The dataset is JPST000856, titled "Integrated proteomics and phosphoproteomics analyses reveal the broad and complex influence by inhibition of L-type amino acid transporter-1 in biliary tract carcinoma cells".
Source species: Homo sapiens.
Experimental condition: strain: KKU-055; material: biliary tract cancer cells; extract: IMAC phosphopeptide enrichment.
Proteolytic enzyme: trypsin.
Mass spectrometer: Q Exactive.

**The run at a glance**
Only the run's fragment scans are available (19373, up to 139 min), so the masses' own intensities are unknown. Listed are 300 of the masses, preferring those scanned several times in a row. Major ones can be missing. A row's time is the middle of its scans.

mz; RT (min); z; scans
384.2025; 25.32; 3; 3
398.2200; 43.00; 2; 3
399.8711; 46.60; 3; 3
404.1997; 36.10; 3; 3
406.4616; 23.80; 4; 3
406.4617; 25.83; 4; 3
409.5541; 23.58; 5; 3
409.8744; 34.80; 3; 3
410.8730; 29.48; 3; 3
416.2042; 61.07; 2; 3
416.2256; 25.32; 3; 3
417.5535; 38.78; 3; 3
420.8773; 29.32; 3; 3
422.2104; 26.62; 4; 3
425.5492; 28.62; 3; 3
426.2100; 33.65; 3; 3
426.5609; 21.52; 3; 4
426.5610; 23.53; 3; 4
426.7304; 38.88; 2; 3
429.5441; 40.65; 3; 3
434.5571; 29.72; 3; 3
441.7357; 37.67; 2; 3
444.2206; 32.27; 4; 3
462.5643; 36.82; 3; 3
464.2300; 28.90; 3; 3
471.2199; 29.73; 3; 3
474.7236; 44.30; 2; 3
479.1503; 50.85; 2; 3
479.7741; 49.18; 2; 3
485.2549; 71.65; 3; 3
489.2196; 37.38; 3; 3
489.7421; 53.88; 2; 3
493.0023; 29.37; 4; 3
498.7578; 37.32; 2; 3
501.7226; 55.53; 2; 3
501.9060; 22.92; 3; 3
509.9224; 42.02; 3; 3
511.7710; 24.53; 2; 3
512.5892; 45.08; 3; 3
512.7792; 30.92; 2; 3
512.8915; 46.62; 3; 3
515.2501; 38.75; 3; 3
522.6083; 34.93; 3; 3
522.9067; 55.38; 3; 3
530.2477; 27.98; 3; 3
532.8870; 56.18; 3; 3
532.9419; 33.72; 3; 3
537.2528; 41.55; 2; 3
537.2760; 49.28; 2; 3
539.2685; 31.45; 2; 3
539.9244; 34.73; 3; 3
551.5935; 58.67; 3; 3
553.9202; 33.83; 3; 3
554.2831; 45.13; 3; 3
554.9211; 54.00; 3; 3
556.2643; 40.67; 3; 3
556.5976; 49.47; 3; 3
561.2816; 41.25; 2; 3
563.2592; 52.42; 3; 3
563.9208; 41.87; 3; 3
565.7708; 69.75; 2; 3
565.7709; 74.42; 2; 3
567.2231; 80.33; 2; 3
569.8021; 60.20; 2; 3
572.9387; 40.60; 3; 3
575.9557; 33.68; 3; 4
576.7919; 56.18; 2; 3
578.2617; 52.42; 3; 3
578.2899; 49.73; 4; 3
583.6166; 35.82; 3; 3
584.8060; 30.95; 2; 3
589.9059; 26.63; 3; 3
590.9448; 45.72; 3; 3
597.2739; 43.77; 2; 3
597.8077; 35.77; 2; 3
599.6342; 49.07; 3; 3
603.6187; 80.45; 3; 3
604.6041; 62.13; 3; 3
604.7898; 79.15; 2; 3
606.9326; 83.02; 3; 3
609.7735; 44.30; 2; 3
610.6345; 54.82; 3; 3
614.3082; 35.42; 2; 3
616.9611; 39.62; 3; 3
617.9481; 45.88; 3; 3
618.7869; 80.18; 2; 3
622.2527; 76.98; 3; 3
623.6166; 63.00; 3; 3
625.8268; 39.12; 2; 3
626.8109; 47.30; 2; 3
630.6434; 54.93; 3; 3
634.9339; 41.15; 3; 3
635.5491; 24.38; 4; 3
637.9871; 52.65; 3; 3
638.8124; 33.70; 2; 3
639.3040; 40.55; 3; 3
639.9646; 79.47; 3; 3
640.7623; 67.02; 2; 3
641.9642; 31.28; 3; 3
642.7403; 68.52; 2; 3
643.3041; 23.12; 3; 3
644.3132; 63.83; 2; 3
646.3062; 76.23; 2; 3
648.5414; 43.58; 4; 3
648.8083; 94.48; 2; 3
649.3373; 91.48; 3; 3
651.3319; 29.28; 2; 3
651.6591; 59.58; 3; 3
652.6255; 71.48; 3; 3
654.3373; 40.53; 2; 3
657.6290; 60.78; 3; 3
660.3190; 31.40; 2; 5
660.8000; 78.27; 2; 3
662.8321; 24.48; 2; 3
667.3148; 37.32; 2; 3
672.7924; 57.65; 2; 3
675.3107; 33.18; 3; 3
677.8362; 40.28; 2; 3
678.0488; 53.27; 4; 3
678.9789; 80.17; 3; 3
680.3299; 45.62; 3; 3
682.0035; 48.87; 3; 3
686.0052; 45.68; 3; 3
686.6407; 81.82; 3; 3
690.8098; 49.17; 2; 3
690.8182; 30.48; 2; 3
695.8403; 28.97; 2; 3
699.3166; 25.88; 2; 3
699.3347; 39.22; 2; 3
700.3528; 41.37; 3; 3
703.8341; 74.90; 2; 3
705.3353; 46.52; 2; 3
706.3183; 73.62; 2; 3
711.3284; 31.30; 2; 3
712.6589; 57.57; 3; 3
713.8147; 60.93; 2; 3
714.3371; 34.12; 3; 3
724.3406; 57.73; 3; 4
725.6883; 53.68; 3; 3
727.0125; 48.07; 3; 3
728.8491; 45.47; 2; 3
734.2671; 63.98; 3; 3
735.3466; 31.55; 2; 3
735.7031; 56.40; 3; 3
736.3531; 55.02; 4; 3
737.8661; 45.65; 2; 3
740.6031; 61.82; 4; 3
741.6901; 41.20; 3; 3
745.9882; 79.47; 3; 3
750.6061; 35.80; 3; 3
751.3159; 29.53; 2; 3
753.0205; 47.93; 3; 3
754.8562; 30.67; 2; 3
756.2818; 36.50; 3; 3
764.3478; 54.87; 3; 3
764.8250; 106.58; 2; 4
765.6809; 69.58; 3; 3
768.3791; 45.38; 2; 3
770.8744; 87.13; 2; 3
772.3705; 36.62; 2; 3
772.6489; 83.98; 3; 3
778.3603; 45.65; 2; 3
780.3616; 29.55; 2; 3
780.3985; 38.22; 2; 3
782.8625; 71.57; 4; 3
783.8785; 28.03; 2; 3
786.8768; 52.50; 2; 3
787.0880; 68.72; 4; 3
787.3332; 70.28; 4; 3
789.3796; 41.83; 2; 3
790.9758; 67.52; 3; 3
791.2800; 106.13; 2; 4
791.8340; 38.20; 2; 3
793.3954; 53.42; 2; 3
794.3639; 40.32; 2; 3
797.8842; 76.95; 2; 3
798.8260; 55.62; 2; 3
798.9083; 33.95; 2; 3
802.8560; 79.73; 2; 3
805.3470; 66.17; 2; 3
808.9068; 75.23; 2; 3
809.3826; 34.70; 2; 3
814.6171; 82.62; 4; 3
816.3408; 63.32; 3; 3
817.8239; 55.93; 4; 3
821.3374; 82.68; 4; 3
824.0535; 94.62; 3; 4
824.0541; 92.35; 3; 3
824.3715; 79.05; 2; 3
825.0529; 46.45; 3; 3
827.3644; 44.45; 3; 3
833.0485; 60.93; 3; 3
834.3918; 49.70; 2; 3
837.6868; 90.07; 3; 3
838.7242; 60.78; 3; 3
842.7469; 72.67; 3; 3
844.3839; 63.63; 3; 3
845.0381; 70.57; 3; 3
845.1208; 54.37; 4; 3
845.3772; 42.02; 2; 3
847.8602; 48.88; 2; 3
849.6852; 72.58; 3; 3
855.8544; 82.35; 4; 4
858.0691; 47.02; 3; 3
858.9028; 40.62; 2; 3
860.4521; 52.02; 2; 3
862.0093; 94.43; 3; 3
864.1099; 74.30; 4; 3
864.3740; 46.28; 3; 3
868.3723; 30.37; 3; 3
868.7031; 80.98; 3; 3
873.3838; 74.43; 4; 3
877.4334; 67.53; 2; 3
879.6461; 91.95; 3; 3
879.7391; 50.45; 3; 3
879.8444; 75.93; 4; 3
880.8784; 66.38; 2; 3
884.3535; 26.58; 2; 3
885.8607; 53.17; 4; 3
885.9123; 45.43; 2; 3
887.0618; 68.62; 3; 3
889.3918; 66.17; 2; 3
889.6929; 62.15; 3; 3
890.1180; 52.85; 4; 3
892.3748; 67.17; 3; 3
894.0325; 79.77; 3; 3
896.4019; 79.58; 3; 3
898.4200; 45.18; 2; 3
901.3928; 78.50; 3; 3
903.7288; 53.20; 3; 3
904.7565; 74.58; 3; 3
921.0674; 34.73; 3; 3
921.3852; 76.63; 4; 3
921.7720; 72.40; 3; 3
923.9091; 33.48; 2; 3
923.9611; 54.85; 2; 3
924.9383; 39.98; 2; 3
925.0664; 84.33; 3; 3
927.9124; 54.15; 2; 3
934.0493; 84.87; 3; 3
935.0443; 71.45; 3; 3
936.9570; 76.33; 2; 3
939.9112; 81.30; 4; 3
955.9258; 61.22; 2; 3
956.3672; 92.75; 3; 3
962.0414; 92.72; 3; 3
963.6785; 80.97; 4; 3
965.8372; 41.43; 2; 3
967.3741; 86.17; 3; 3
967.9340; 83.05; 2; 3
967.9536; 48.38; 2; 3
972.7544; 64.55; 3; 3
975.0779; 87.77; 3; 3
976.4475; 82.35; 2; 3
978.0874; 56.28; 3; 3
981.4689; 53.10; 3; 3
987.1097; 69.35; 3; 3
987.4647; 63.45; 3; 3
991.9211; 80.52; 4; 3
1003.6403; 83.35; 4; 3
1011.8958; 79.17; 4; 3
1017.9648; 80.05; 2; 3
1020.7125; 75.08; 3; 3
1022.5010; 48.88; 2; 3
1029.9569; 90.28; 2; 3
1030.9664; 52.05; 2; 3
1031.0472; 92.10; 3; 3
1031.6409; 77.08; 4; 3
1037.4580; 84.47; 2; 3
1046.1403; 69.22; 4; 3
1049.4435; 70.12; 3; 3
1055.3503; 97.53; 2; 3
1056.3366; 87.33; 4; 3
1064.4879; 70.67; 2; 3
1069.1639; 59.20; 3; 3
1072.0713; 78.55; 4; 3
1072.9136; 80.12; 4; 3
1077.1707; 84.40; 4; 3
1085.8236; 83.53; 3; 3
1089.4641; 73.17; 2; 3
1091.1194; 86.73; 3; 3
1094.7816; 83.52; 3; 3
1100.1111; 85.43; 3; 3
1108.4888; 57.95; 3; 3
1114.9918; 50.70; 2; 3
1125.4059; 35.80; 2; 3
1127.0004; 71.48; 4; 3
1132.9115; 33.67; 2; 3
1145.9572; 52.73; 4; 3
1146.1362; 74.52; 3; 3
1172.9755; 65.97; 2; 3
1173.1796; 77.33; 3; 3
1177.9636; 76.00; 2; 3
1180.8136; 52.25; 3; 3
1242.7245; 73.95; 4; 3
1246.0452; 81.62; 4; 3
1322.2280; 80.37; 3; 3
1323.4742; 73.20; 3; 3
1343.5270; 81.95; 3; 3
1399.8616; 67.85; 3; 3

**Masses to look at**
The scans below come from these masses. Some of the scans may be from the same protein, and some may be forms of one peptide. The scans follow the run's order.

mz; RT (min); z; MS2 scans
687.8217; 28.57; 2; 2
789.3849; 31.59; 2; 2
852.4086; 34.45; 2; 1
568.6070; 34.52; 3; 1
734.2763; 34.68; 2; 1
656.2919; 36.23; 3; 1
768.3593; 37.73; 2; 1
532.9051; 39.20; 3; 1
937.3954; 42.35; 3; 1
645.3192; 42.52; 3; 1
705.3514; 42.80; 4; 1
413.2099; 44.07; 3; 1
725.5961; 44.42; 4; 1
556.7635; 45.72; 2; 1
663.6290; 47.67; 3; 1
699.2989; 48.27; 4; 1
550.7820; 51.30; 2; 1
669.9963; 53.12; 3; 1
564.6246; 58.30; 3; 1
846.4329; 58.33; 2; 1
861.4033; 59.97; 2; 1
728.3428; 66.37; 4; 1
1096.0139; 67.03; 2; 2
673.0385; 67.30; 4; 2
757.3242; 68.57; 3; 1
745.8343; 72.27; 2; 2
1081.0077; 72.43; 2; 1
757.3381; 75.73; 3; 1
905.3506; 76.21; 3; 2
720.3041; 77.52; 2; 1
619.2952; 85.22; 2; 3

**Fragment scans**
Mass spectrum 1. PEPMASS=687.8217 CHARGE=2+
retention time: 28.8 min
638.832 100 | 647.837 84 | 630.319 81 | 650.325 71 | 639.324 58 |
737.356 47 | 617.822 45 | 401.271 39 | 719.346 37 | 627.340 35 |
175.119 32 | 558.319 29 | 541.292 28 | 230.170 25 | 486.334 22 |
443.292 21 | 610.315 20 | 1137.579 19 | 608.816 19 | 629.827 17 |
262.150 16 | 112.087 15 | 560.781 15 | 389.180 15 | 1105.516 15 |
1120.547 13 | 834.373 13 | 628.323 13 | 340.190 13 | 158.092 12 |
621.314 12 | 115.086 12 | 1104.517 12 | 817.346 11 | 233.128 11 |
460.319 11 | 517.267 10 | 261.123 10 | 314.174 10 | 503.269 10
Assignments: 175.119 = y1 +R, 262.150 = y2 +S, 650.325 = y5 +PYQ, 443.292 = b2 +(+229.16)-GR, 558.319 = b3 +D, 158.092 = y1-NH3, 719.346 = y6-H3PO4, 834.373 = y7-H3PO4, 541.292 = b3-NH3, 627.340 = b4-H3PO4, 314.174 = b4-H3PO4^2, 638.832 = precursor-H3PO4^2, 389.180 = internal-PYQ, 112.087 = imm R-NH3, 230.170 = tag ion
Best hit: (+229.16)-GRDS(+79.97)PYQSR
P(correct): 0.99

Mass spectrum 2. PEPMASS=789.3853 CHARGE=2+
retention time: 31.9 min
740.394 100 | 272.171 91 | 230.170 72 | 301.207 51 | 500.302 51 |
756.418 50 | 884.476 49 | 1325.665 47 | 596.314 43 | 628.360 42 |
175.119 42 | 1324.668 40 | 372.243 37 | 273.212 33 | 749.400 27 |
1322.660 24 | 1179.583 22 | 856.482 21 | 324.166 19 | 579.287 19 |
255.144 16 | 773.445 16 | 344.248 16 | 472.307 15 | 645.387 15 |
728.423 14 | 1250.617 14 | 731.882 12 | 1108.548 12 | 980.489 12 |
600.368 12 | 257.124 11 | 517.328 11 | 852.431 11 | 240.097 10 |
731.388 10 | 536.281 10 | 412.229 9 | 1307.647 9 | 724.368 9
Assignments: 175.119 = y1 +R, 272.171 = y2 +P, 301.207 = b1 +(+229.16)-A, 372.243 = b2 +A, 500.302 = b3 +Q, 628.360 = b4 +Q, 756.418 = b5 +Q, 884.476 = b6 +Q, 255.144 = y2-NH3, 412.229 = y4-H3PO4, 596.314 = y6-H3PO4, 724.368 = y7-H3PO4, 852.431 = y8-H3PO4, 980.489 = y9-H3PO4, 1108.548 = y10-H3PO4, 1179.583 = y11-H3PO4, 273.212 = a1, 344.248 = a2, 472.307 = a3, 600.368 = a4, 728.423 = a5, 856.482 = a6, 740.394 = precursor-H3PO4^2, 257.124 = internal-QQ, 230.170 = tag ion
Best hit: (+229.16)-AAQQQQPSAS(+79.97)PR
P(correct): 0.95

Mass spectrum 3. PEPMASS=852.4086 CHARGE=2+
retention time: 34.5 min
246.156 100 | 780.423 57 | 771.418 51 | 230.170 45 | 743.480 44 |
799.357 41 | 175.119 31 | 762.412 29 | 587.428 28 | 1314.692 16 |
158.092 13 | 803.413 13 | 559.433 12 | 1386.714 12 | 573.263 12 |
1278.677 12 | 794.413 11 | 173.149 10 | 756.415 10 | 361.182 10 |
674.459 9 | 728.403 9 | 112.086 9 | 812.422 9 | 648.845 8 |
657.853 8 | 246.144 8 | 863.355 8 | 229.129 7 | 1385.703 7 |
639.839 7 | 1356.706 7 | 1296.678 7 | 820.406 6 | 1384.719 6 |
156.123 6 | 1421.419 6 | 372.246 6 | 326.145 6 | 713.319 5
Assignments: 175.119 = y1 +R, 246.156 = y2 +A, 361.182 = y3 +D, 863.355 = y7, 587.428 = b1 +(+229.16)-K(+229.16), 674.459 = b2 +S, 158.092 = y1-NH3, 229.129 = y2-NH3, 573.263 = y5-CH4SO, 799.357 = y7-CH4SO, 743.480 = b3-H3PO4, 559.433 = a1, 803.413 = precursor-H3PO4^2, 820.406 = precursor-CH4SO^2, 112.086 = imm R-NH3, 230.170 = tag ion
Best hit: (+229.16)-K(+229.16)SS(+79.97)PEM(+15.99)EDAR
P(correct): 0.98

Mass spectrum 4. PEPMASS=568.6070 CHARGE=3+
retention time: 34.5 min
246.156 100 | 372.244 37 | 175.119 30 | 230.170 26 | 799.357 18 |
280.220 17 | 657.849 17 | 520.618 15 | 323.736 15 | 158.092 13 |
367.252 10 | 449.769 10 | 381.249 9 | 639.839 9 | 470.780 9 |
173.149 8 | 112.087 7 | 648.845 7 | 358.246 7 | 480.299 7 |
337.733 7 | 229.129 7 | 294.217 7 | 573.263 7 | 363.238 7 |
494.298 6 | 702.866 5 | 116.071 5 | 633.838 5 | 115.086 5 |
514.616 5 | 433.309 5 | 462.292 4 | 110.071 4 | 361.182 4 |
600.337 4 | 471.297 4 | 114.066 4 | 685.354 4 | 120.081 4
Same neutral mass as scan 3, in a different charge state and at about the same time. Recurring here: scan 3's y1, y2 and y3.
Assignments: 175.119 = y1 +R, 246.156 = y2 +A, 361.182 = y3 +D, 294.217 = b1^2 +(+229.16)-K(+229.16), 337.733 = b2^2 +S, 158.092 = y1-NH3, 229.129 = y2-NH3, 573.263 = y5-CH4SO, 799.357 = y7-CH4SO, 372.244 = b3-H3PO4^2, 112.087 = imm R-NH3, 230.170 = tag ion
Best hit: (+229.16)-K(+229.16)SS(+79.97)PEM(+15.99)EDAR
P(correct): 0.95

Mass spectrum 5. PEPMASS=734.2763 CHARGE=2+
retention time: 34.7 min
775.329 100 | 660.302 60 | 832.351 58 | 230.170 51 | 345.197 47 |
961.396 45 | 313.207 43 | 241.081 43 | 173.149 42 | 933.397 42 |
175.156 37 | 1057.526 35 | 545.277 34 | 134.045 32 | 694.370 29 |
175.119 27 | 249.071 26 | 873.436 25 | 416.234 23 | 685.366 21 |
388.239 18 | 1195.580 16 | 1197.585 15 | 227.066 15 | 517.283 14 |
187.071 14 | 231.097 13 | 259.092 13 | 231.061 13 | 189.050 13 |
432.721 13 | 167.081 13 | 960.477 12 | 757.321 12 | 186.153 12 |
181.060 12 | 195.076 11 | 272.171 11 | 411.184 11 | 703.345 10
Assignments: 134.045 = y1 +D, 249.071 = y2 +D, 345.197 = b1 +(+229.16)-D, 416.234 = b2 +A, 545.277 = b3 +E, 660.302 = b4 +D, 775.329 = b5 +D, 832.351 = b6 +G, 961.396 = b7 +E, 231.061 = y2-H2O, 757.321 = b5-H2O, 388.239 = a2, 517.283 = a3, 933.397 = a7, 187.071 = internal-GE, 231.097 = internal-EE-CO, 241.081 = internal-EE-H2O, 259.092 = internal-EE, 230.170 = tag ion
Best hit: (+229.16)-DAEDDGEEEDD
P(correct): 0.99

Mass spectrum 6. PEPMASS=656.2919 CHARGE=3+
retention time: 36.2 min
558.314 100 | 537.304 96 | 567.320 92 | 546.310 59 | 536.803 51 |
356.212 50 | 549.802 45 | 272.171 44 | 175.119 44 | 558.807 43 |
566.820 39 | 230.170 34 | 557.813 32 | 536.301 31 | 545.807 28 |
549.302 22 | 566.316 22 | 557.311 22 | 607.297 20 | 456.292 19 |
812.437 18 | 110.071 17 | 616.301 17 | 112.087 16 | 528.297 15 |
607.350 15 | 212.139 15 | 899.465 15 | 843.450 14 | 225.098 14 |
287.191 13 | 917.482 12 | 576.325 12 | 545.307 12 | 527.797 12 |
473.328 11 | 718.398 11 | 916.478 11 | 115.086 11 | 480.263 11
Assignments: nothing assigned
Best hit: unassigned

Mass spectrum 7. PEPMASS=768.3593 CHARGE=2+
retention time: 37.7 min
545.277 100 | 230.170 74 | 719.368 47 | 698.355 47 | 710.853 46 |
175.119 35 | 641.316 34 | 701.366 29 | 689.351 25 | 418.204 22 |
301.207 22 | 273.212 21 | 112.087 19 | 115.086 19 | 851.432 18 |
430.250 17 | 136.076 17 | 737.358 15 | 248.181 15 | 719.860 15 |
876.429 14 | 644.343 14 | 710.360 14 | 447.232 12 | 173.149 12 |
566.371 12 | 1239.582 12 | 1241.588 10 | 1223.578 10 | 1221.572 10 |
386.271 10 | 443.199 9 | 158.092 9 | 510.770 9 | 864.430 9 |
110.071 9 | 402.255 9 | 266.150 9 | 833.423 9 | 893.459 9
Assignments: 175.119 = y1 +R, 301.207 = b1 +(+229.16)-A, 430.250 = b2 +E, 545.277 = b3 +D, 644.343 = b4 +V, 701.366 = b5 +G, 864.430 = b6 +Y, 510.770 = b7^2 +R, 158.092 = y1-NH3, 418.204 = y4-H3PO4, 893.459 = y8-H3PO4, 447.232 = y8-H3PO4^2, 273.212 = a1, 402.255 = a2, 719.368 = precursor-H3PO4^2, 112.087 = imm R-NH3, 136.076 = imm Y, 230.170 = tag ion
Best hit: (+229.16)-AEDVGYRSSS(+79.97)R
P(correct): 0.50
Other possibilities: (+229.16)-AEDVGYRS(+79.97)SSR (0.30); (+229.16)-AEDVGYRSS(+79.97)SR (0.20)

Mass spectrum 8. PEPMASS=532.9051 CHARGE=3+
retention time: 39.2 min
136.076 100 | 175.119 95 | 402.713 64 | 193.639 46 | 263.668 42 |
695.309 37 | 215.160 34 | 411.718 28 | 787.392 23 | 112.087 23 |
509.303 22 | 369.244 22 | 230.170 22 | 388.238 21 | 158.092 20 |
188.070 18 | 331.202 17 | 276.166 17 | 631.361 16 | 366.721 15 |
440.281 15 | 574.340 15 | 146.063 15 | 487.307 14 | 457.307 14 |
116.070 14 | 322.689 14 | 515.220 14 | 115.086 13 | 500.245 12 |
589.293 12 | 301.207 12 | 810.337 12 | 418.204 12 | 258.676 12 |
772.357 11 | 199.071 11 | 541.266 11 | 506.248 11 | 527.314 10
Assignments: 175.119 = y1 +R, 418.204 = y3 +QD, 695.309 = y5 +YN, 810.337 = y6 +D, 193.639 = b1^2 +(+229.16)-R, 457.307 = b2 +A, 158.092 = y1-NH3, 515.220 = y4-NH3, 440.281 = b2-NH3, 263.668 = b3-H3PO4^2, 402.713 = b5-H3PO4^2, 541.266 = b7-H3PO4^2, 500.245 = precursor-H3PO4^3, 112.087 = imm R-NH3, 136.076 = imm Y, 230.170 = tag ion
Best hit: (+229.16)-RAS(+79.97)YDYNQDR
P(correct): 0.99

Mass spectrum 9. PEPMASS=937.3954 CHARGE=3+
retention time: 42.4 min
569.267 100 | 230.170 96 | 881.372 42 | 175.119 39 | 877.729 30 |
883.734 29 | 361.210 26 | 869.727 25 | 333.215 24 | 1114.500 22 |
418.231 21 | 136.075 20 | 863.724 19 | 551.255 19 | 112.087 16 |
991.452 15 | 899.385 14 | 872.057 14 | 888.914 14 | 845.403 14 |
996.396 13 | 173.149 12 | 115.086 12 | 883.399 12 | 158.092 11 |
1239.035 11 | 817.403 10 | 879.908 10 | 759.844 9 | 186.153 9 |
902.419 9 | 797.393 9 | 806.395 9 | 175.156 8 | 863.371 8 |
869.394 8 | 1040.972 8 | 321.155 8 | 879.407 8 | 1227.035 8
Assignments: 175.119 = y1 +R, 569.267 = y5, 361.210 = b1 +(+229.16)-M, 418.231 = b2 +G, 845.403 = b7, 902.419 = b8 +G, 158.092 = y1-NH3, 321.155 = y2-NH3, 551.255 = y5-H2O, 996.396 = y9-H3PO4, 1114.500 = b10-CH4SO, 333.215 = a1, 817.403 = a7, 112.087 = imm R-NH3, 136.075 = imm Y, 230.170 = tag ion
Best hit: (+229.16)-MGPSGGEGM(+15.99)EPERRDS(+79.97)QDGSSYR
P(correct): 0.70
Other possibilities: (+229.16)-MGPS(+79.97)GGEGM(+15.99)EPERRDSQDGSSYR (0.10); (+229.16)-MGPSGGEGM(+15.99)EPERRDSQDGS(+79.97)SYR (0.05); (+229.16)-MGPSGGEGM(+15.99)EPERRDSQDGSS(+79.97)YR (0.05)

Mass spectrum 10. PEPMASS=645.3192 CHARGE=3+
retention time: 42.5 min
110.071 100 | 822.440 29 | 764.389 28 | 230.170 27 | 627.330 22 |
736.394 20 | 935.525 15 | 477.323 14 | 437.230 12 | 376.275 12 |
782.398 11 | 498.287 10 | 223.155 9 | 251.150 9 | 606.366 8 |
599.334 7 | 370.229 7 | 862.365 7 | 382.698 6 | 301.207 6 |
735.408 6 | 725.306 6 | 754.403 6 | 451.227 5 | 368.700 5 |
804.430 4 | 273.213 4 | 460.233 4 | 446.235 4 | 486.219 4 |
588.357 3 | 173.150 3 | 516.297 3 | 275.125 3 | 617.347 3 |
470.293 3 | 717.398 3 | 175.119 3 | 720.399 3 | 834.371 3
Assignments: 376.275 = y1 +K(+229.16), 477.323 = y2 +T, 606.366 = y3 +E, 735.408 = y4 +E, 822.440 = y5 +S, 935.525 = y6 +L, 301.207 = b1 +(+229.16)-A, 725.306 = b4 +S(+79.97)QE, 862.365 = b5 +H, 588.357 = y3-H2O, 717.398 = y4-H2O, 804.430 = y5-H2O, 370.229 = b2-H3PO4, 498.287 = b3-H3PO4, 627.330 = b4-H3PO4, 764.389 = b5-H3PO4, 382.698 = b5-H3PO4^2, 451.227 = b6-H3PO4^2, 273.213 = a1, 834.371 = a5, 223.155 = internal-HL-CO, 251.150 = internal-HL, 275.125 = internal-HH, 110.071 = imm H, 230.170 = tag ion
Best hit: (+229.16)-AS(+79.97)QEHHLSEETK(+229.16)
P(correct): 0.99

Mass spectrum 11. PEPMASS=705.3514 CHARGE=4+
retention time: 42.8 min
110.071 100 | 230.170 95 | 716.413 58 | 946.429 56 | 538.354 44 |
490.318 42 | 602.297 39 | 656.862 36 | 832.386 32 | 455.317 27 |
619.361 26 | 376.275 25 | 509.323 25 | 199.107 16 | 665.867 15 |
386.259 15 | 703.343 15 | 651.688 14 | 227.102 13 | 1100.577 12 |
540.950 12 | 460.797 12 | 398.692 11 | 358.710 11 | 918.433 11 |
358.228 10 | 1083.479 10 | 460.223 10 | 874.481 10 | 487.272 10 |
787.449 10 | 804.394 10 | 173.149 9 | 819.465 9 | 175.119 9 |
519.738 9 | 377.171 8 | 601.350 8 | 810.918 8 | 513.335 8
Assignments: 376.275 = y1 +K(+229.16), 490.318 = y2 +N, 619.361 = y3 +E, 716.413 = y4 +P, 358.710 = y4^2, 787.449 = y5 +A, 874.481 = y6 +S, 1100.577 = y8 +PE, 358.228 = b1 +(+229.16)-Q, 487.272 = b2 +E, 602.297 = b3 +D, 703.343 = b4 +T, 832.386 = b5 +E, 946.429 = b6 +N, 1083.479 = b7 +H, 601.350 = y3-H2O, 819.465 = y11-H3PO4^2, 810.918 = b10-H3PO4^2, 804.394 = a5, 918.433 = a6, 199.107 = internal-PE-CO, 227.102 = internal-PE, 455.317 = internal-PK(+229.16), 110.071 = imm H, 230.170 = tag ion
Best hit: (+229.16)-QEDTENHPK(+229.16)T(+79.97)PESAPENK(+229.16)
P(correct): 0.99

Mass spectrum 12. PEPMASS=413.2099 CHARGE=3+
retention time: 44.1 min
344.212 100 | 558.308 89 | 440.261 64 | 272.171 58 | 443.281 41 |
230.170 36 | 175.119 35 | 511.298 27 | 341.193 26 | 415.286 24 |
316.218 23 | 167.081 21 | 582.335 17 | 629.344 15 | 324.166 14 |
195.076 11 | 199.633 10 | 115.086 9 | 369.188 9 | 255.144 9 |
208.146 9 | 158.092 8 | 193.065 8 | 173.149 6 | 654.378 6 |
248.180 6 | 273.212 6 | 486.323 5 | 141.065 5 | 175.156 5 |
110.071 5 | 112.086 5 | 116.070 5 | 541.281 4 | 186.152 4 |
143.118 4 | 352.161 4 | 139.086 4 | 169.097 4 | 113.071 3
Assignments: 175.119 = y1 +R, 272.171 = y2 +P, 344.212 = b1 +(+229.16)-N, 443.281 = b2 +V, 558.308 = b3 +D, 629.344 = b4 +A, 158.092 = y1-NH3, 255.144 = y2-NH3, 341.193 = y3-H3PO4, 440.261 = y4-H3PO4, 511.298 = y5-H3PO4, 582.335 = y6-H3PO4, 541.281 = b3-NH3, 316.218 = a1, 415.286 = a2, 112.086 = imm R-NH3, 230.170 = tag ion
Best hit: (+229.16)-NVDAAVS(+79.97)PR
P(correct): 0.99

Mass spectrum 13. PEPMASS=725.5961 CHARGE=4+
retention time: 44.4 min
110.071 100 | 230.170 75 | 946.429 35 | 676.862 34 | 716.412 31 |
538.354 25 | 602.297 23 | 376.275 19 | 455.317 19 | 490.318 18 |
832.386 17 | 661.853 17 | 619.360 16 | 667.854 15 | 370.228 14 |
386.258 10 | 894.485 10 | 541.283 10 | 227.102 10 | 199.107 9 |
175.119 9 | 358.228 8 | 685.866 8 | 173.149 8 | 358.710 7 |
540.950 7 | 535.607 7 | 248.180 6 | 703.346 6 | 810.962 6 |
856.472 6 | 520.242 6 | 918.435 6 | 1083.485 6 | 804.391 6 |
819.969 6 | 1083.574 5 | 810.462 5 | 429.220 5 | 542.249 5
Assignments: 376.275 = y1 +K(+229.16), 490.318 = y2 +N, 619.360 = y3 +E, 716.412 = y4 +P, 358.710 = y4^2, 358.228 = b1 +(+229.16)-Q, 602.297 = b3 +ED, 703.346 = b4 +T, 832.386 = b5 +E, 946.429 = b6 +N, 1083.485 = b7 +H, 542.249 = b7^2, 856.472 = y6-H3PO4, 804.391 = a5, 918.435 = a6, 199.107 = internal-PE-CO, 227.102 = internal-PE, 455.317 = internal-PK(+229.16), 110.071 = imm H, 230.170 = tag ion
Best hit: (+229.16)-QEDTENHPK(+229.16)T(+79.97)PES(+79.97)APENK(+229.16) picked at isotope +1
P(correct): 0.99

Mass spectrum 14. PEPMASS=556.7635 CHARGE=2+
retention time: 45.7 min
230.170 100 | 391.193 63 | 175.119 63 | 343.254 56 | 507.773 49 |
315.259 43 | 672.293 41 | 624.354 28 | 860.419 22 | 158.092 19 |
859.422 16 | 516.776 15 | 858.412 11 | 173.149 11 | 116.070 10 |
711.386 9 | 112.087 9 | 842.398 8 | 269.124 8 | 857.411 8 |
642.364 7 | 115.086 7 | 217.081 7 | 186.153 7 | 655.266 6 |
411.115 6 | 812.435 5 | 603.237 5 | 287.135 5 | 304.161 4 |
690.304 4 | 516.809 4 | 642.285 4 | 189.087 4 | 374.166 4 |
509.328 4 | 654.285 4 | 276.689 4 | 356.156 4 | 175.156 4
Assignments: 175.119 = y1 +R, 304.161 = y2 +E, 391.193 = y3 +S, 343.254 = b1 +(+229.16)-L, 158.092 = y1-NH3, 287.135 = y2-NH3, 374.166 = y3-NH3, 672.293 = y6-H3PO4, 509.328 = b3-H3PO4, 624.354 = b4-H3PO4, 711.386 = b5-H3PO4, 315.259 = a1, 507.773 = precursor-H3PO4^2, 189.087 = internal-SE-CO, 217.081 = internal-SE, 112.087 = imm R-NH3, 230.170 = tag ion
Best hit: (+229.16)-LPS(+79.97)DSER
P(correct): 0.99

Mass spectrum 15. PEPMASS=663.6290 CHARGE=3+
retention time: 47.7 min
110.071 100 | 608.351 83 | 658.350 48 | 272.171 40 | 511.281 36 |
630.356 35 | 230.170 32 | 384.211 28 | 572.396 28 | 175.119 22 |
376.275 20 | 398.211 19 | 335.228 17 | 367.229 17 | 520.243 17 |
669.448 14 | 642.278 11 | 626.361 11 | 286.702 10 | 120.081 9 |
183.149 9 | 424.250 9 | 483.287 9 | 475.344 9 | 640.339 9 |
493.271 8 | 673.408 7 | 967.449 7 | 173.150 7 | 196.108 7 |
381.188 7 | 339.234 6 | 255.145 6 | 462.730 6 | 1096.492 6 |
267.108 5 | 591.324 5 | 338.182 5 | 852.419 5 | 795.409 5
Assignments: 175.119 = y1 +R, 272.171 = y2 +P, 367.229 = b1 +(+229.16)-H, 424.250 = b2 +G, 511.281 = b3 +S, 658.350 = b4 +F, 795.409 = b5 +H, 398.211 = b5^2, 462.730 = b6^2 +E, 520.243 = b7^2 +D, 642.278 = b9^2 +ED, 255.145 = y2-NH3, 608.351 = y6-H3PO4, 852.419 = y8-H3PO4, 967.449 = y9-H3PO4, 1096.492 = y10-H3PO4, 493.271 = b3-H2O, 640.339 = b4-H2O, 339.234 = a1, 483.287 = a3, 630.356 = a4, 267.108 = internal-HE, 110.071 = imm H, 120.081 = imm F, 230.170 = tag ion
Best hit: (+229.16)-HGSFHEDEDPIGS(+79.97)PR
P(correct): 0.99

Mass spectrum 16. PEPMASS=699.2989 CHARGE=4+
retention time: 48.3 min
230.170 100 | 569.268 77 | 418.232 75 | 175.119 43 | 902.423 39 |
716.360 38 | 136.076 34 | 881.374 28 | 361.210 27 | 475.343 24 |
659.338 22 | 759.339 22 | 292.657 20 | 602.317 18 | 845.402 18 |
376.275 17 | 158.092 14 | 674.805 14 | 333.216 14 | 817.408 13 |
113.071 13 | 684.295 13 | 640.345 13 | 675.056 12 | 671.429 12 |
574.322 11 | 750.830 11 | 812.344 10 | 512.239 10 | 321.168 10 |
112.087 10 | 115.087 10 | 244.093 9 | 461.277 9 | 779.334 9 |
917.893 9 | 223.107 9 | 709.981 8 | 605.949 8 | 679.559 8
Assignments: 175.119 = y1 +R, 569.268 = y5, 684.295 = y6 +D, 361.210 = b1 +(+229.16)-M, 418.232 = b2 +G, 602.317 = b4 +PS, 659.338 = b5 +G, 716.360 = b6 +G, 845.402 = b7 +E, 902.423 = b8 +G, 605.949 = b15^3, 158.092 = y1-NH3, 333.216 = a1, 574.322 = a4, 817.408 = a7, 674.805 = precursor-H3PO4^4, 244.093 = internal-QD, 112.087 = imm R-NH3, 136.076 = imm Y, 230.170 = tag ion, 675.056 = precursor-H3PO4^4 M+1
Best hit: (+229.16)-MGPSGGEGMEPERRDS(+79.97)QDGSSYR
P(correct): 0.99

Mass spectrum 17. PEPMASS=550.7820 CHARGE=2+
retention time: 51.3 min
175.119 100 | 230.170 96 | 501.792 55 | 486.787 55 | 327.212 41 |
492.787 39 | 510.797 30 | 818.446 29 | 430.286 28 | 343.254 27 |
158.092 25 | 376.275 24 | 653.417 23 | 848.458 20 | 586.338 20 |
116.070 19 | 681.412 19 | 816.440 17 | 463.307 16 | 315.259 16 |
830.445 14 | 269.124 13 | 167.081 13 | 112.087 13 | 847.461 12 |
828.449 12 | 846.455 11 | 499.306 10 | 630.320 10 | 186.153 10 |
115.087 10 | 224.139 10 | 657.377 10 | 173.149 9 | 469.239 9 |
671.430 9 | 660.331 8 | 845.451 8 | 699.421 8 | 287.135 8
Assignments: 175.119 = y1 +R, 343.254 = b1 +(+229.16)-L, 430.286 = b2 +S, 158.092 = y1-NH3, 287.135 = y2-NH3, 660.331 = y6-H3PO4, 499.306 = b3-H3PO4, 586.338 = b4-H3PO4, 699.421 = b5-H3PO4, 315.259 = a1, 501.792 = precursor-H3PO4^2, 112.087 = imm R-NH3, 230.170 = tag ion
Best hit: (+229.16)-LSS(+79.97)SLER
P(correct): 0.55
Other possibilities: (+229.16)-LSSS(+79.97)LER (0.40)

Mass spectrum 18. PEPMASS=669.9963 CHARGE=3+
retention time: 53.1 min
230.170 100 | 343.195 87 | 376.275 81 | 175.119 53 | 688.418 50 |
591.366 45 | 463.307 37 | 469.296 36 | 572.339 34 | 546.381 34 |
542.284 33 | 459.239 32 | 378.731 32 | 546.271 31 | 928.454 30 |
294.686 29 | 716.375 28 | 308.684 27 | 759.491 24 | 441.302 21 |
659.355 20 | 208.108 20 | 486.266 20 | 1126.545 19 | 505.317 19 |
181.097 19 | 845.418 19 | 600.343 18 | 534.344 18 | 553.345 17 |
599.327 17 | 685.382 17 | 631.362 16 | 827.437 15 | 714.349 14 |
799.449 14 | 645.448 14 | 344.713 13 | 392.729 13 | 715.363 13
Assignments: 175.119 = y1 +R, 486.266 = y4 +PVD, 714.349 = y6 +NN, 827.437 = y7 +I, 1126.545 = y10 +PSD, 308.684 = b3^2 +(+229.16)-RTE, 685.382 = b4-H3PO4, 343.195 = b4-H3PO4^2, 392.729 = b5-H3PO4^2, 542.284 = b8-H3PO4^2, 230.170 = tag ion
Best hit: (+229.16)-RTES(+79.97)VPSDINNPVDR
P(correct): 0.98

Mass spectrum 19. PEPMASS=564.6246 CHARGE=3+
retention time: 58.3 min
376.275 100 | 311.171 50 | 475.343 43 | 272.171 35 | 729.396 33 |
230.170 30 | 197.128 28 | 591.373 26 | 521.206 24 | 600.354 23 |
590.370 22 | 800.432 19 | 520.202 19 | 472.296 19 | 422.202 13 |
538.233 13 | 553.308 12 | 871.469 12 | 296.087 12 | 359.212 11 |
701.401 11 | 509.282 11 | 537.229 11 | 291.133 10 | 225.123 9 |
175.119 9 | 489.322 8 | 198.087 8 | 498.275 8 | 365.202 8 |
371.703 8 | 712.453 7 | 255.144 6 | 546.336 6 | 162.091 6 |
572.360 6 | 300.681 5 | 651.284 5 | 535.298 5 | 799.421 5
Assignments: 175.119 = y1 +R, 272.171 = y2 +P, 651.284 = y5 +PTT(+79.97), 359.212 = b1 +(+229.16)-E, 472.296 = b2 +L, 600.354 = b3 +Q, 729.396 = b4 +E, 800.432 = b5 +A, 871.469 = b6 +A, 255.144 = y2-NH3, 553.308 = y5-H3PO4, 572.360 = a3, 701.401 = a4, 230.170 = tag ion
Best hit: (+229.16)-ELQEAAAVPTT(+79.97)PR
P(correct): 0.75
Other possibilities: (+229.16)-ELQEAAAVPT(+79.97)TPR (0.25)

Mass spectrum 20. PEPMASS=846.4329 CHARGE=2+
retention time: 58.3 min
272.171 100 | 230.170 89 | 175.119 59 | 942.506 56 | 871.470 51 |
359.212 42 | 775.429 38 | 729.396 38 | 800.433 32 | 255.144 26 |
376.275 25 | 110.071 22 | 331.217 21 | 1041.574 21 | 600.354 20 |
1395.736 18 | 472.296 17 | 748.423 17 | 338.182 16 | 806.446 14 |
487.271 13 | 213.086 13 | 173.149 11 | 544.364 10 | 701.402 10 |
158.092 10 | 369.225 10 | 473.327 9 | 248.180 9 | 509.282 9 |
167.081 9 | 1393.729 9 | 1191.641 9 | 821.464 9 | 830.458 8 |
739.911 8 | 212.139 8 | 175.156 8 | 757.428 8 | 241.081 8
Assignments: 175.119 = y1 +R, 272.171 = y2 +P, 359.212 = b1 +(+229.16)-E, 472.296 = b2 +L, 600.354 = b3 +Q, 729.396 = b4 +E, 800.433 = b5 +A, 871.470 = b6 +A, 942.506 = b7 +A, 1041.574 = b8 +V, 158.092 = y1-NH3, 255.144 = y2-NH3, 331.217 = a1, 701.402 = a4, 230.170 = tag ion
Best hit: (+229.16)-ELQEAAAVPTT(+79.97)PR
P(correct): 0.80
Other possibilities: (+229.16)-ELQEAAAVPT(+79.97)TPR (0.15)

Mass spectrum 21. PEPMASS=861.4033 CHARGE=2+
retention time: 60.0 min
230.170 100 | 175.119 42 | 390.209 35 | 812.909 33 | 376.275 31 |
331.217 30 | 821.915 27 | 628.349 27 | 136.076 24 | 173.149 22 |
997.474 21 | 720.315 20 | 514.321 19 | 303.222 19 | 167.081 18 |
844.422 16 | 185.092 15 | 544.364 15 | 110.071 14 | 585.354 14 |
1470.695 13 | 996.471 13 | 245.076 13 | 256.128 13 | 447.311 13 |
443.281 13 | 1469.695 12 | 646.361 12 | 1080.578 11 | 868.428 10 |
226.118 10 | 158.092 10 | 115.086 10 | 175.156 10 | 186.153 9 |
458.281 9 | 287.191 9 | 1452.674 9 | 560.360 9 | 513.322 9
Assignments: 175.119 = y1 +R, 390.209 = y3 +SQ, 996.471 = y8, 331.217 = b1 +(+229.16)-T, 158.092 = y1-NH3, 513.322 = b3-H3PO4, 628.349 = b4-H3PO4, 844.422 = b6-H3PO4, 303.222 = a1, 136.076 = imm Y, 230.170 = tag ion
Best hit: (+229.16)-TLS(+79.97)DESIYNSQR
P(correct): 0.75
Other possibilities: (+229.16)-TLSDES(+79.97)IYNSQR (0.20)

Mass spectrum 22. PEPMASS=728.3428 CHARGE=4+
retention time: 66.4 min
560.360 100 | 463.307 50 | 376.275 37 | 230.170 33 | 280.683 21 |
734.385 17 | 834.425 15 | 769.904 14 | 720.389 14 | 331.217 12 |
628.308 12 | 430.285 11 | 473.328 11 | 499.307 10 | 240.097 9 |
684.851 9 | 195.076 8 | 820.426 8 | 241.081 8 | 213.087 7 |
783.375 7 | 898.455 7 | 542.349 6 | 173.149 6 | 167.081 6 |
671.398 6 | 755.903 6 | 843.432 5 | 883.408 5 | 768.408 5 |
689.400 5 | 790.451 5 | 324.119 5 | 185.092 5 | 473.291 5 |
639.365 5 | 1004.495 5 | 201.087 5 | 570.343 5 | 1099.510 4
Assignments: 376.275 = y1 +K(+229.16), 463.307 = y2 +S, 560.360 = y3 +P, 280.683 = y3^2, 689.400 = y4 +E, 790.451 = y5 +T, 331.217 = b1 +(+229.16)-T, 430.285 = b2 +V, 542.349 = y3-H2O, 671.398 = y4-H2O, 499.307 = b3-H3PO4, 570.343 = b4-H3PO4, 783.375 = b12-H3PO4^2, 883.408 = b14-H3PO4^2, 167.081 = internal-PS-H2O, 185.092 = internal-PS, 201.087 = internal-AE, 230.170 = tag ion
Best hit: (+229.16)-TVS(+79.97)AS(+79.97)ESEDRLVAEQETEPSK(+229.16)
P(correct): 0.50
Other possibilities: (+229.16)-TVS(+79.97)ASES(+79.97)EDRLVAEQETEPSK(+229.16) (0.45)

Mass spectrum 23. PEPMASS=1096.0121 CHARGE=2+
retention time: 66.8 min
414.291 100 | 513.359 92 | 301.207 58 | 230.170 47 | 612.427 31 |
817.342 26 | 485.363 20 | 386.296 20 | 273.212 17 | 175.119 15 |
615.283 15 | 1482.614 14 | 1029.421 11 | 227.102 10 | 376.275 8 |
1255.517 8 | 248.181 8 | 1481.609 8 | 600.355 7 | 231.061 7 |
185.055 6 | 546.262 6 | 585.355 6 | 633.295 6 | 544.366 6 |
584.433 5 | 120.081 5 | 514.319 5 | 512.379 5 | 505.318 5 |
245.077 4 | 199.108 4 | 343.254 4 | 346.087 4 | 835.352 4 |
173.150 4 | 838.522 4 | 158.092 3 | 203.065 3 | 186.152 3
Assignments: 175.119 = y1 +R, 546.262 = y4 +NQE, 301.207 = b1 +(+229.16)-A, 414.291 = b2 +L, 513.359 = b3 +V, 612.427 = b4 +V, 838.522 = b6 +PE, 158.092 = y1-NH3, 615.283 = y5-H3PO4, 817.342 = y7-H3PO4, 1029.421 = y9-H3PO4, 1255.517 = y11-H3PO4, 1481.609 = y13-H3PO4, 273.212 = a1, 386.296 = a2, 485.363 = a3, 584.433 = a4, 185.055 = internal-DS-H2O, 199.108 = internal-PE-CO, 203.065 = internal-DS, 227.102 = internal-PE, 230.170 = tag ion, 1482.614 = y13-H3PO4 M+1
Best hit: (+229.16)-ALVVPEPEPDSDS(+79.97)NQER
P(correct): 0.55
Other possibilities: (+229.16)-ALVVPEPEPDS(+79.97)DSNQER (0.45)

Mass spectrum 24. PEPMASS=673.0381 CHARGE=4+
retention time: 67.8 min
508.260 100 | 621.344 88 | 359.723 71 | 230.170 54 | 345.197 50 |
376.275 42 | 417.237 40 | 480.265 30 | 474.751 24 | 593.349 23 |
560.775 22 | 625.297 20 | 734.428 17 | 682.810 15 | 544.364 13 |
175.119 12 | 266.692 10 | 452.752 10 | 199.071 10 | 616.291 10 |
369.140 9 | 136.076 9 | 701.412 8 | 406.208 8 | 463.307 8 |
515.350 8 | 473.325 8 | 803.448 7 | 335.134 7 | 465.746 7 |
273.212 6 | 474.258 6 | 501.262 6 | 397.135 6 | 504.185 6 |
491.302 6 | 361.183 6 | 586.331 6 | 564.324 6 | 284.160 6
Assignments: 376.275 = y1 +K(+229.16), 266.692 = y2^2 +R, 359.723 = y4^2 +GE, 417.237 = y5^2 +D, 474.258 = y6^2 +N, 345.197 = b1 +(+229.16)-D, 508.260 = b2 +Y, 621.344 = b3 +L, 734.428 = b4 +L, 515.350 = y2-NH3, 701.412 = y4-NH3, 465.746 = y6-NH3^2, 616.291 = y9-NH3^2, 803.448 = b5-H3PO4, 480.265 = a2, 593.349 = a3, 136.076 = imm Y, 230.170 = tag ion
Best hit: (+229.16)-DYLLS(+79.97)ES(+79.97)EDEGDNDGERK(+229.16)
P(correct): 0.99

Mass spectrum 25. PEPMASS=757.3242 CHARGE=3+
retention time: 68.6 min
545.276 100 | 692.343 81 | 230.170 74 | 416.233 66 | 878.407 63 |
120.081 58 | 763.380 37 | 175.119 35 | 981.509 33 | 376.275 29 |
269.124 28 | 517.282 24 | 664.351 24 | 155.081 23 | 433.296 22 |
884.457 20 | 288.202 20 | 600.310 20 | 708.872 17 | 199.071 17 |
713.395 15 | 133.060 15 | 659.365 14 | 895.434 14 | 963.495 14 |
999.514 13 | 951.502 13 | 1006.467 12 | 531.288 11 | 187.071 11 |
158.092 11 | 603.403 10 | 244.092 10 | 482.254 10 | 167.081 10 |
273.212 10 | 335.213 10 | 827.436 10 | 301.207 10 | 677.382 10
Assignments: 175.119 = y1 +R, 288.202 = y2 +L, 301.207 = b1 +(+229.16)-A, 416.233 = b2 +D, 545.276 = b3 +E, 692.343 = b4 +F, 763.380 = b5 +A, 878.407 = b6 +D, 1006.467 = b7 +Q, 158.092 = y1-NH3, 531.288 = y5-H3PO4, 999.514 = y10-H3PO4, 273.212 = a1, 517.282 = a3, 664.351 = a4, 155.081 = internal-PG, 187.071 = internal-AD, 244.092 = internal-DQ, 269.124 = internal-PGN, 120.081 = imm F, 230.170 = tag ion
Best hit: (+229.16)-ADEFADQS(+79.97)PGNLSSSS(+79.97)LR
P(correct): 0.35
Other possibilities: (+229.16)-ADEFADQS(+79.97)PGNLSS(+79.97)SSLR (0.30); (+229.16)-ADEFADQS(+79.97)PGNLSSS(+79.97)SLR (0.15); (+229.16)-ADEFADQS(+79.97)PGNLS(+79.97)SSSLR (0.05)

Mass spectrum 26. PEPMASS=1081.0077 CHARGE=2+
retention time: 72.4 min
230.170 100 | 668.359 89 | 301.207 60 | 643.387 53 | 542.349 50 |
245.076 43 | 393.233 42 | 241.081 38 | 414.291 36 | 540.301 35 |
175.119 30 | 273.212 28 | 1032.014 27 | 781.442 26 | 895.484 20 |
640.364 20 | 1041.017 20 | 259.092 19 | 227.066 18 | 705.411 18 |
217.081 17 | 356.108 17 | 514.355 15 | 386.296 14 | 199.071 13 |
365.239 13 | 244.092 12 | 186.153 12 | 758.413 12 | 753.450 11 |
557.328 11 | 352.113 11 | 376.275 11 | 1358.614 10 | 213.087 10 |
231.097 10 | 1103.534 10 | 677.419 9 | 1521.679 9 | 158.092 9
Assignments: 175.119 = y1 +R, 643.387 = y7, 758.413 = y8 +D, 1103.534 = y11 +SEE, 301.207 = b1 +(+229.16)-A, 414.291 = b2 +L, 542.349 = b3 +Q, 705.411 = b4 +Y, 158.092 = y1-NH3, 1358.614 = y14-H3PO4, 1521.679 = y15-H3PO4, 273.212 = a1, 386.296 = a2, 514.355 = a3, 677.419 = a4, 1032.014 = precursor-H3PO4^2, 230.170 = tag ion
Best hit: (+229.16)-ALQYGS(+79.97)ESEEDAALAAAR
P(correct): 0.85

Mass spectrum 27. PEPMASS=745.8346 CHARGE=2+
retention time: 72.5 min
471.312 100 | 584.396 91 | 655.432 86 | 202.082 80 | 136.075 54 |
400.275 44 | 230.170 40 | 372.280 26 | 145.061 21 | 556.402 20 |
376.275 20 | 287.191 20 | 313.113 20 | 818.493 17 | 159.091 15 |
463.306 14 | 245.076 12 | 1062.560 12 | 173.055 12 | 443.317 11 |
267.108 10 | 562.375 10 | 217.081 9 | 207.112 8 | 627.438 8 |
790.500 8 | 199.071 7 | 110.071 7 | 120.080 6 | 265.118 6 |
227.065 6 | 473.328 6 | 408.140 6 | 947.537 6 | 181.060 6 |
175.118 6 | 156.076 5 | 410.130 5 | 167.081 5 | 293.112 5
Assignments: 287.191 = b1 +(+229.16)-G, 400.275 = b2 +I, 471.312 = b3 +A, 584.396 = b4 +I, 655.432 = b5 +A, 818.493 = b6 +Y, 947.537 = b7 +E, 1062.560 = b8 +D, 145.061 = y2-H3PO4, 202.082 = y3-H3PO4, 372.280 = a2, 443.317 = a3, 556.402 = a4, 627.438 = a5, 790.500 = a6, 217.081 = internal-ED-CO, 227.065 = internal-ED-H2O, 245.076 = internal-ED, 265.118 = internal-YE-CO, 293.112 = internal-YE, 408.140 = internal-YED, 136.075 = imm Y, 230.170 = tag ion
Best hit: (+229.16)-GIAIAYEDEGS(+79.97)G
P(correct): 0.99

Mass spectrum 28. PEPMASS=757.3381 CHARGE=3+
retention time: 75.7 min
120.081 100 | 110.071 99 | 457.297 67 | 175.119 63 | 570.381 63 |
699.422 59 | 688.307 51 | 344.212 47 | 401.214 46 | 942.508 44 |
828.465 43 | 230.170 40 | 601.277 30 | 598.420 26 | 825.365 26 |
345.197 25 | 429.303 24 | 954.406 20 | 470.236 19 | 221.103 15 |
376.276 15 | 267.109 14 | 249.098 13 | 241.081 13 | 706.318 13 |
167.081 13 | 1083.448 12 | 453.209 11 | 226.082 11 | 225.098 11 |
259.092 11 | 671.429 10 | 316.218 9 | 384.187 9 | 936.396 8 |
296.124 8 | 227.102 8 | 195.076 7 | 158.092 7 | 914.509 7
Assignments: 175.119 = y1 +R, 401.214 = y3 +PE, 344.212 = b1 +(+229.16)-N, 457.297 = b2 +L, 570.381 = b3 +L, 699.422 = b4 +E, 828.465 = b5 +E, 942.508 = b6 +N, 158.092 = y1-NH3, 384.187 = y3-NH3, 470.236 = y4-H3PO4, 601.277 = y5-H3PO4, 688.307 = y6-H3PO4, 825.365 = y7-H3PO4, 954.406 = y8-H3PO4, 1083.448 = y9-H3PO4, 316.218 = a1, 429.303 = a2, 671.429 = a4, 914.509 = a6, 225.098 = internal-HS, 227.102 = internal-PE, 241.081 = internal-EE-H2O, 249.098 = internal-EH-H2O, 259.092 = internal-EE, 267.109 = internal-EH, 110.071 = imm H, 120.081 = imm F, 230.170 = tag ion
Best hit: (+229.16)-NLLEENFEEHSMS(+79.97)PER
P(correct): 0.99

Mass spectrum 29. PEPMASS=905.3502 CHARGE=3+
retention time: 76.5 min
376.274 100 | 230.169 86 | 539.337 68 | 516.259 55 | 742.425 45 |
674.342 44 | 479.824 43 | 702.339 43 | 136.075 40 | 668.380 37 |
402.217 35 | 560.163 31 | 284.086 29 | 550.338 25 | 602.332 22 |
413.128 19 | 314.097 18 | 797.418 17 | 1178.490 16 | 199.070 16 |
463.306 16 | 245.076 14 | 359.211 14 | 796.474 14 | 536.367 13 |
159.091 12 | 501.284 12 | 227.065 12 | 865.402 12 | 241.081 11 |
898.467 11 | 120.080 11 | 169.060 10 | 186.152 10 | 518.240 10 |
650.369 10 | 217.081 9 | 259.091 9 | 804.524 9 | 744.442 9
Assignments: 376.274 = y1 +K(+229.16), 539.337 = y2 +Y, 668.380 = y3 +E, 797.418 = y4 +E, 898.467 = y5 +T, 402.217 = b2 +(+229.16)-GD, 516.259 = b3 +N, 702.339 = b4 +W, 865.402 = b5 +Y, 650.369 = y3-H2O, 1178.490 = b8-H3PO4, 674.342 = a4, 199.070 = internal-DT-H2O, 217.081 = internal-DT, 227.065 = internal-ED-H2O, 241.081 = internal-EE-H2O, 245.076 = internal-ED, 259.091 = internal-EE, 136.075 = imm Y, 159.091 = imm W, 230.169 = tag ion
Best hit: (+229.16)-GDNWYS(+79.97)EDEDT(+79.97)DTEEYK(+229.16)
P(correct): 0.95

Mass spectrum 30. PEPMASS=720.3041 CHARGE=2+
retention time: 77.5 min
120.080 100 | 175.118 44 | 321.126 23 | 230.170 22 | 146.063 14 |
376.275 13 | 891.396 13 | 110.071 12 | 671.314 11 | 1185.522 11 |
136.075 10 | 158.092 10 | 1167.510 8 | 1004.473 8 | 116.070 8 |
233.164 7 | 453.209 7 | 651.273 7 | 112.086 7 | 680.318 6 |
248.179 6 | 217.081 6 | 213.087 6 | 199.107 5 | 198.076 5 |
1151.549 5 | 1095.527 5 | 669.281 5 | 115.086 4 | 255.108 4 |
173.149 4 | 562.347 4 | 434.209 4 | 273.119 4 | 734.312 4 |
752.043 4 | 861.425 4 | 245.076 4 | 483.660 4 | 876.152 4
Assignments: 175.118 = y1 +R, 453.209 = y3 +YD, 669.281 = y5 +SE, 321.126 = b2 +(+42.01)-MF, 434.209 = b3 +L, 158.092 = y1-NH3, 273.119 = y2-NH3, 651.273 = y5-H2O, 1167.510 = b9-H3PO4, 146.063 = a1, 671.314 = precursor-H3PO4^2, 217.081 = internal-SE, 112.086 = imm R-NH3, 120.080 = imm F, 136.075 = imm Y
Best hit: (+42.01)-MFLT(+79.97)RSEYDR
P(correct): 0.75
Other possibilities: (+42.01)-MFLTRS(+79.97)EYDR (0.20)

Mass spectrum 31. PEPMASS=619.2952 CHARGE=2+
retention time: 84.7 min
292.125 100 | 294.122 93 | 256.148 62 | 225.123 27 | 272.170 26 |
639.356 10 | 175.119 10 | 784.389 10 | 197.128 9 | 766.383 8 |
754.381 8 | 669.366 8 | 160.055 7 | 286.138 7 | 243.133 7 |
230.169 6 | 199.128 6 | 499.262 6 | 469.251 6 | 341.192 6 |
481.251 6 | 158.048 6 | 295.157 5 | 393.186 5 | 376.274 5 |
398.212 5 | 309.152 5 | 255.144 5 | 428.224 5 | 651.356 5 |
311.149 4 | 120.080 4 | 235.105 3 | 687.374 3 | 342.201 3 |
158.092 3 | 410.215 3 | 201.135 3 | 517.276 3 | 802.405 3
Assignments: 175.119 = y1 +R, 272.170 = y2 +P, 243.133 = b2 +(+42.01)-SL, 158.092 = y1-NH3, 255.144 = y2-NH3, 341.192 = y3-H3PO4, 428.224 = y4-H3PO4, 499.262 = y5-H3PO4, 669.366 = y7-H3PO4, 784.389 = y8-H3PO4, 225.123 = b2-H2O, 286.138 = internal-LDG, 342.201 = internal-LLD
Best hit: (+42.01)-SLLDGLASS(+79.97)PR
P(correct): 0.95

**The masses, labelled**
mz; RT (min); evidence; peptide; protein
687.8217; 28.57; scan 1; (+229.16)-GRDS(+79.97)PYQSR; SRSF9
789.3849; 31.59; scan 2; (+229.16)-AAQQQQPSAS(+79.97)PR; PBRM1
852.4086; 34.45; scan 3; (+229.16)-K(+229.16)SS(+79.97)PEM(+15.99)EDAR; SPEN
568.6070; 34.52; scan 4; (+229.16)-K(+229.16)SS(+79.97)PEM(+15.99)EDAR; SPEN
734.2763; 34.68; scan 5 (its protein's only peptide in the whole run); (+229.16)-DAEDDGEEEDD; ANP32E (rests on one peptide)
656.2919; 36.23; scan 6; no label; -
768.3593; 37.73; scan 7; (+229.16)-AEDVGYRSSS(+79.97)R (site uncertain); UTP14A
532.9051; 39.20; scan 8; (+229.16)-RAS(+79.97)YDYNQDR; SPEN
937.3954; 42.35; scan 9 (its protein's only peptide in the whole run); (+229.16)-MGPSGGEGM(+15.99)EPERRDS(+79.97)QDGSSYR (site uncertain); LASP1 (rests on one peptide)
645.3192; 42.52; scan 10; (+229.16)-AS(+79.97)QEHHLSEETK(+229.16); BRCA1
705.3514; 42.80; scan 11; (+229.16)-QEDTENHPK(+229.16)T(+79.97)PESAPENK(+229.16); SPEN
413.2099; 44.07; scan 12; (+229.16)-NVDAAVS(+79.97)PR; SPEN
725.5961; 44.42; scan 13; (+229.16)-QEDTENHPK(+229.16)T(+79.97)PES(+79.97)APENK(+229.16) picked at isotope +1; SPEN
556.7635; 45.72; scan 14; (+229.16)-LPS(+79.97)DSER; SPEN
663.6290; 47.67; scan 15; (+229.16)-HGSFHEDEDPIGS(+79.97)PR; SPEN
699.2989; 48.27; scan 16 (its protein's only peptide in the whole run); (+229.16)-MGPSGGEGMEPERRDS(+79.97)QDGSSYR; LASP1 (rests on one peptide)
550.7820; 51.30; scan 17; (+229.16)-LSS(+79.97)SLER (site uncertain); SPEN
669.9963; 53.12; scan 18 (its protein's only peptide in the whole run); (+229.16)-RTES(+79.97)VPSDINNPVDR; KSR1 (rests on one peptide)
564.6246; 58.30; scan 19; (+229.16)-ELQEAAAVPTT(+79.97)PR (site uncertain); SPEN
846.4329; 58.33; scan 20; (+229.16)-ELQEAAAVPTT(+79.97)PR (site uncertain); SPEN
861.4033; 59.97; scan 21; (+229.16)-TLS(+79.97)DESIYNSQR (site uncertain); SIPA1L1
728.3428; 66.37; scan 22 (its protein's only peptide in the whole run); (+229.16)-TVS(+79.97)AS(+79.97)ESEDRLVAEQETEPSK(+229.16) (site uncertain); CCPG1 (rests on one peptide)
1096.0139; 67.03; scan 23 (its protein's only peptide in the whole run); (+229.16)-ALVVPEPEPDSDS(+79.97)NQER (site uncertain); RNF20 (rests on one peptide)
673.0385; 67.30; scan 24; (+229.16)-DYLLS(+79.97)ES(+79.97)EDEGDNDGERK(+229.16); UTP14A
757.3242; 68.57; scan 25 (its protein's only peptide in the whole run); (+229.16)-ADEFADQS(+79.97)PGNLSSSS(+79.97)LR (site uncertain); BORA (rests on one peptide)
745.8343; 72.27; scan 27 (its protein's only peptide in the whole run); (+229.16)-GIAIAYEDEGS(+79.97)G; DPH2 (rests on one peptide)
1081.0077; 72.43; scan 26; (+229.16)-ALQYGS(+79.97)ESEEDAALAAAR; PBRM1
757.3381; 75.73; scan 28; (+229.16)-NLLEENFEEHSMS(+79.97)PER; BRCA1
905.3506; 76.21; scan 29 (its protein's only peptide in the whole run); (+229.16)-GDNWYS(+79.97)EDEDT(+79.97)DTEEYK(+229.16); RIC8B (rests on one peptide)
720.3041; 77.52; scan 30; (+42.01)-MFLT(+79.97)RSEYDR (site uncertain); PSMA5
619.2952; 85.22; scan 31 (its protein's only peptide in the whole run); (+42.01)-SLLDGLASS(+79.97)PR; TBRG1 (rests on one peptide)

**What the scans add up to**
- Scans 2 and 26: 2 peptides of Protein polybromo-1 (PBRM1, Q86U86). These scans cover residues 348-365 and 1444-1455 of its 1689 residues.
- Scans 3, 4, 8, 11, 12, 13, 14, 15, 17, 19 and 20: 8 peptides of Msx2-interacting protein (SPEN, Q96T58). These scans cover residues 621-630, 747-753, 1004-1013, 1266-1280, 1422-1428, 1610-1627, 1937-1949 and 2095-2103 of its 3664 residues.
- Scans 7 and 24: 2 peptides of U3 small nucleolar RNA-associated protein 14 homolog A (UTP14A, Q9BVJ6). These scans cover residues 25-42 and 734-744 of its 771 residues.
- Scans 10 and 28: 2 peptides of Breast cancer type 1 susceptibility protein (BRCA1, P38398). These scans cover residues 997-1012 and 1279-1290 of its 1863 residues.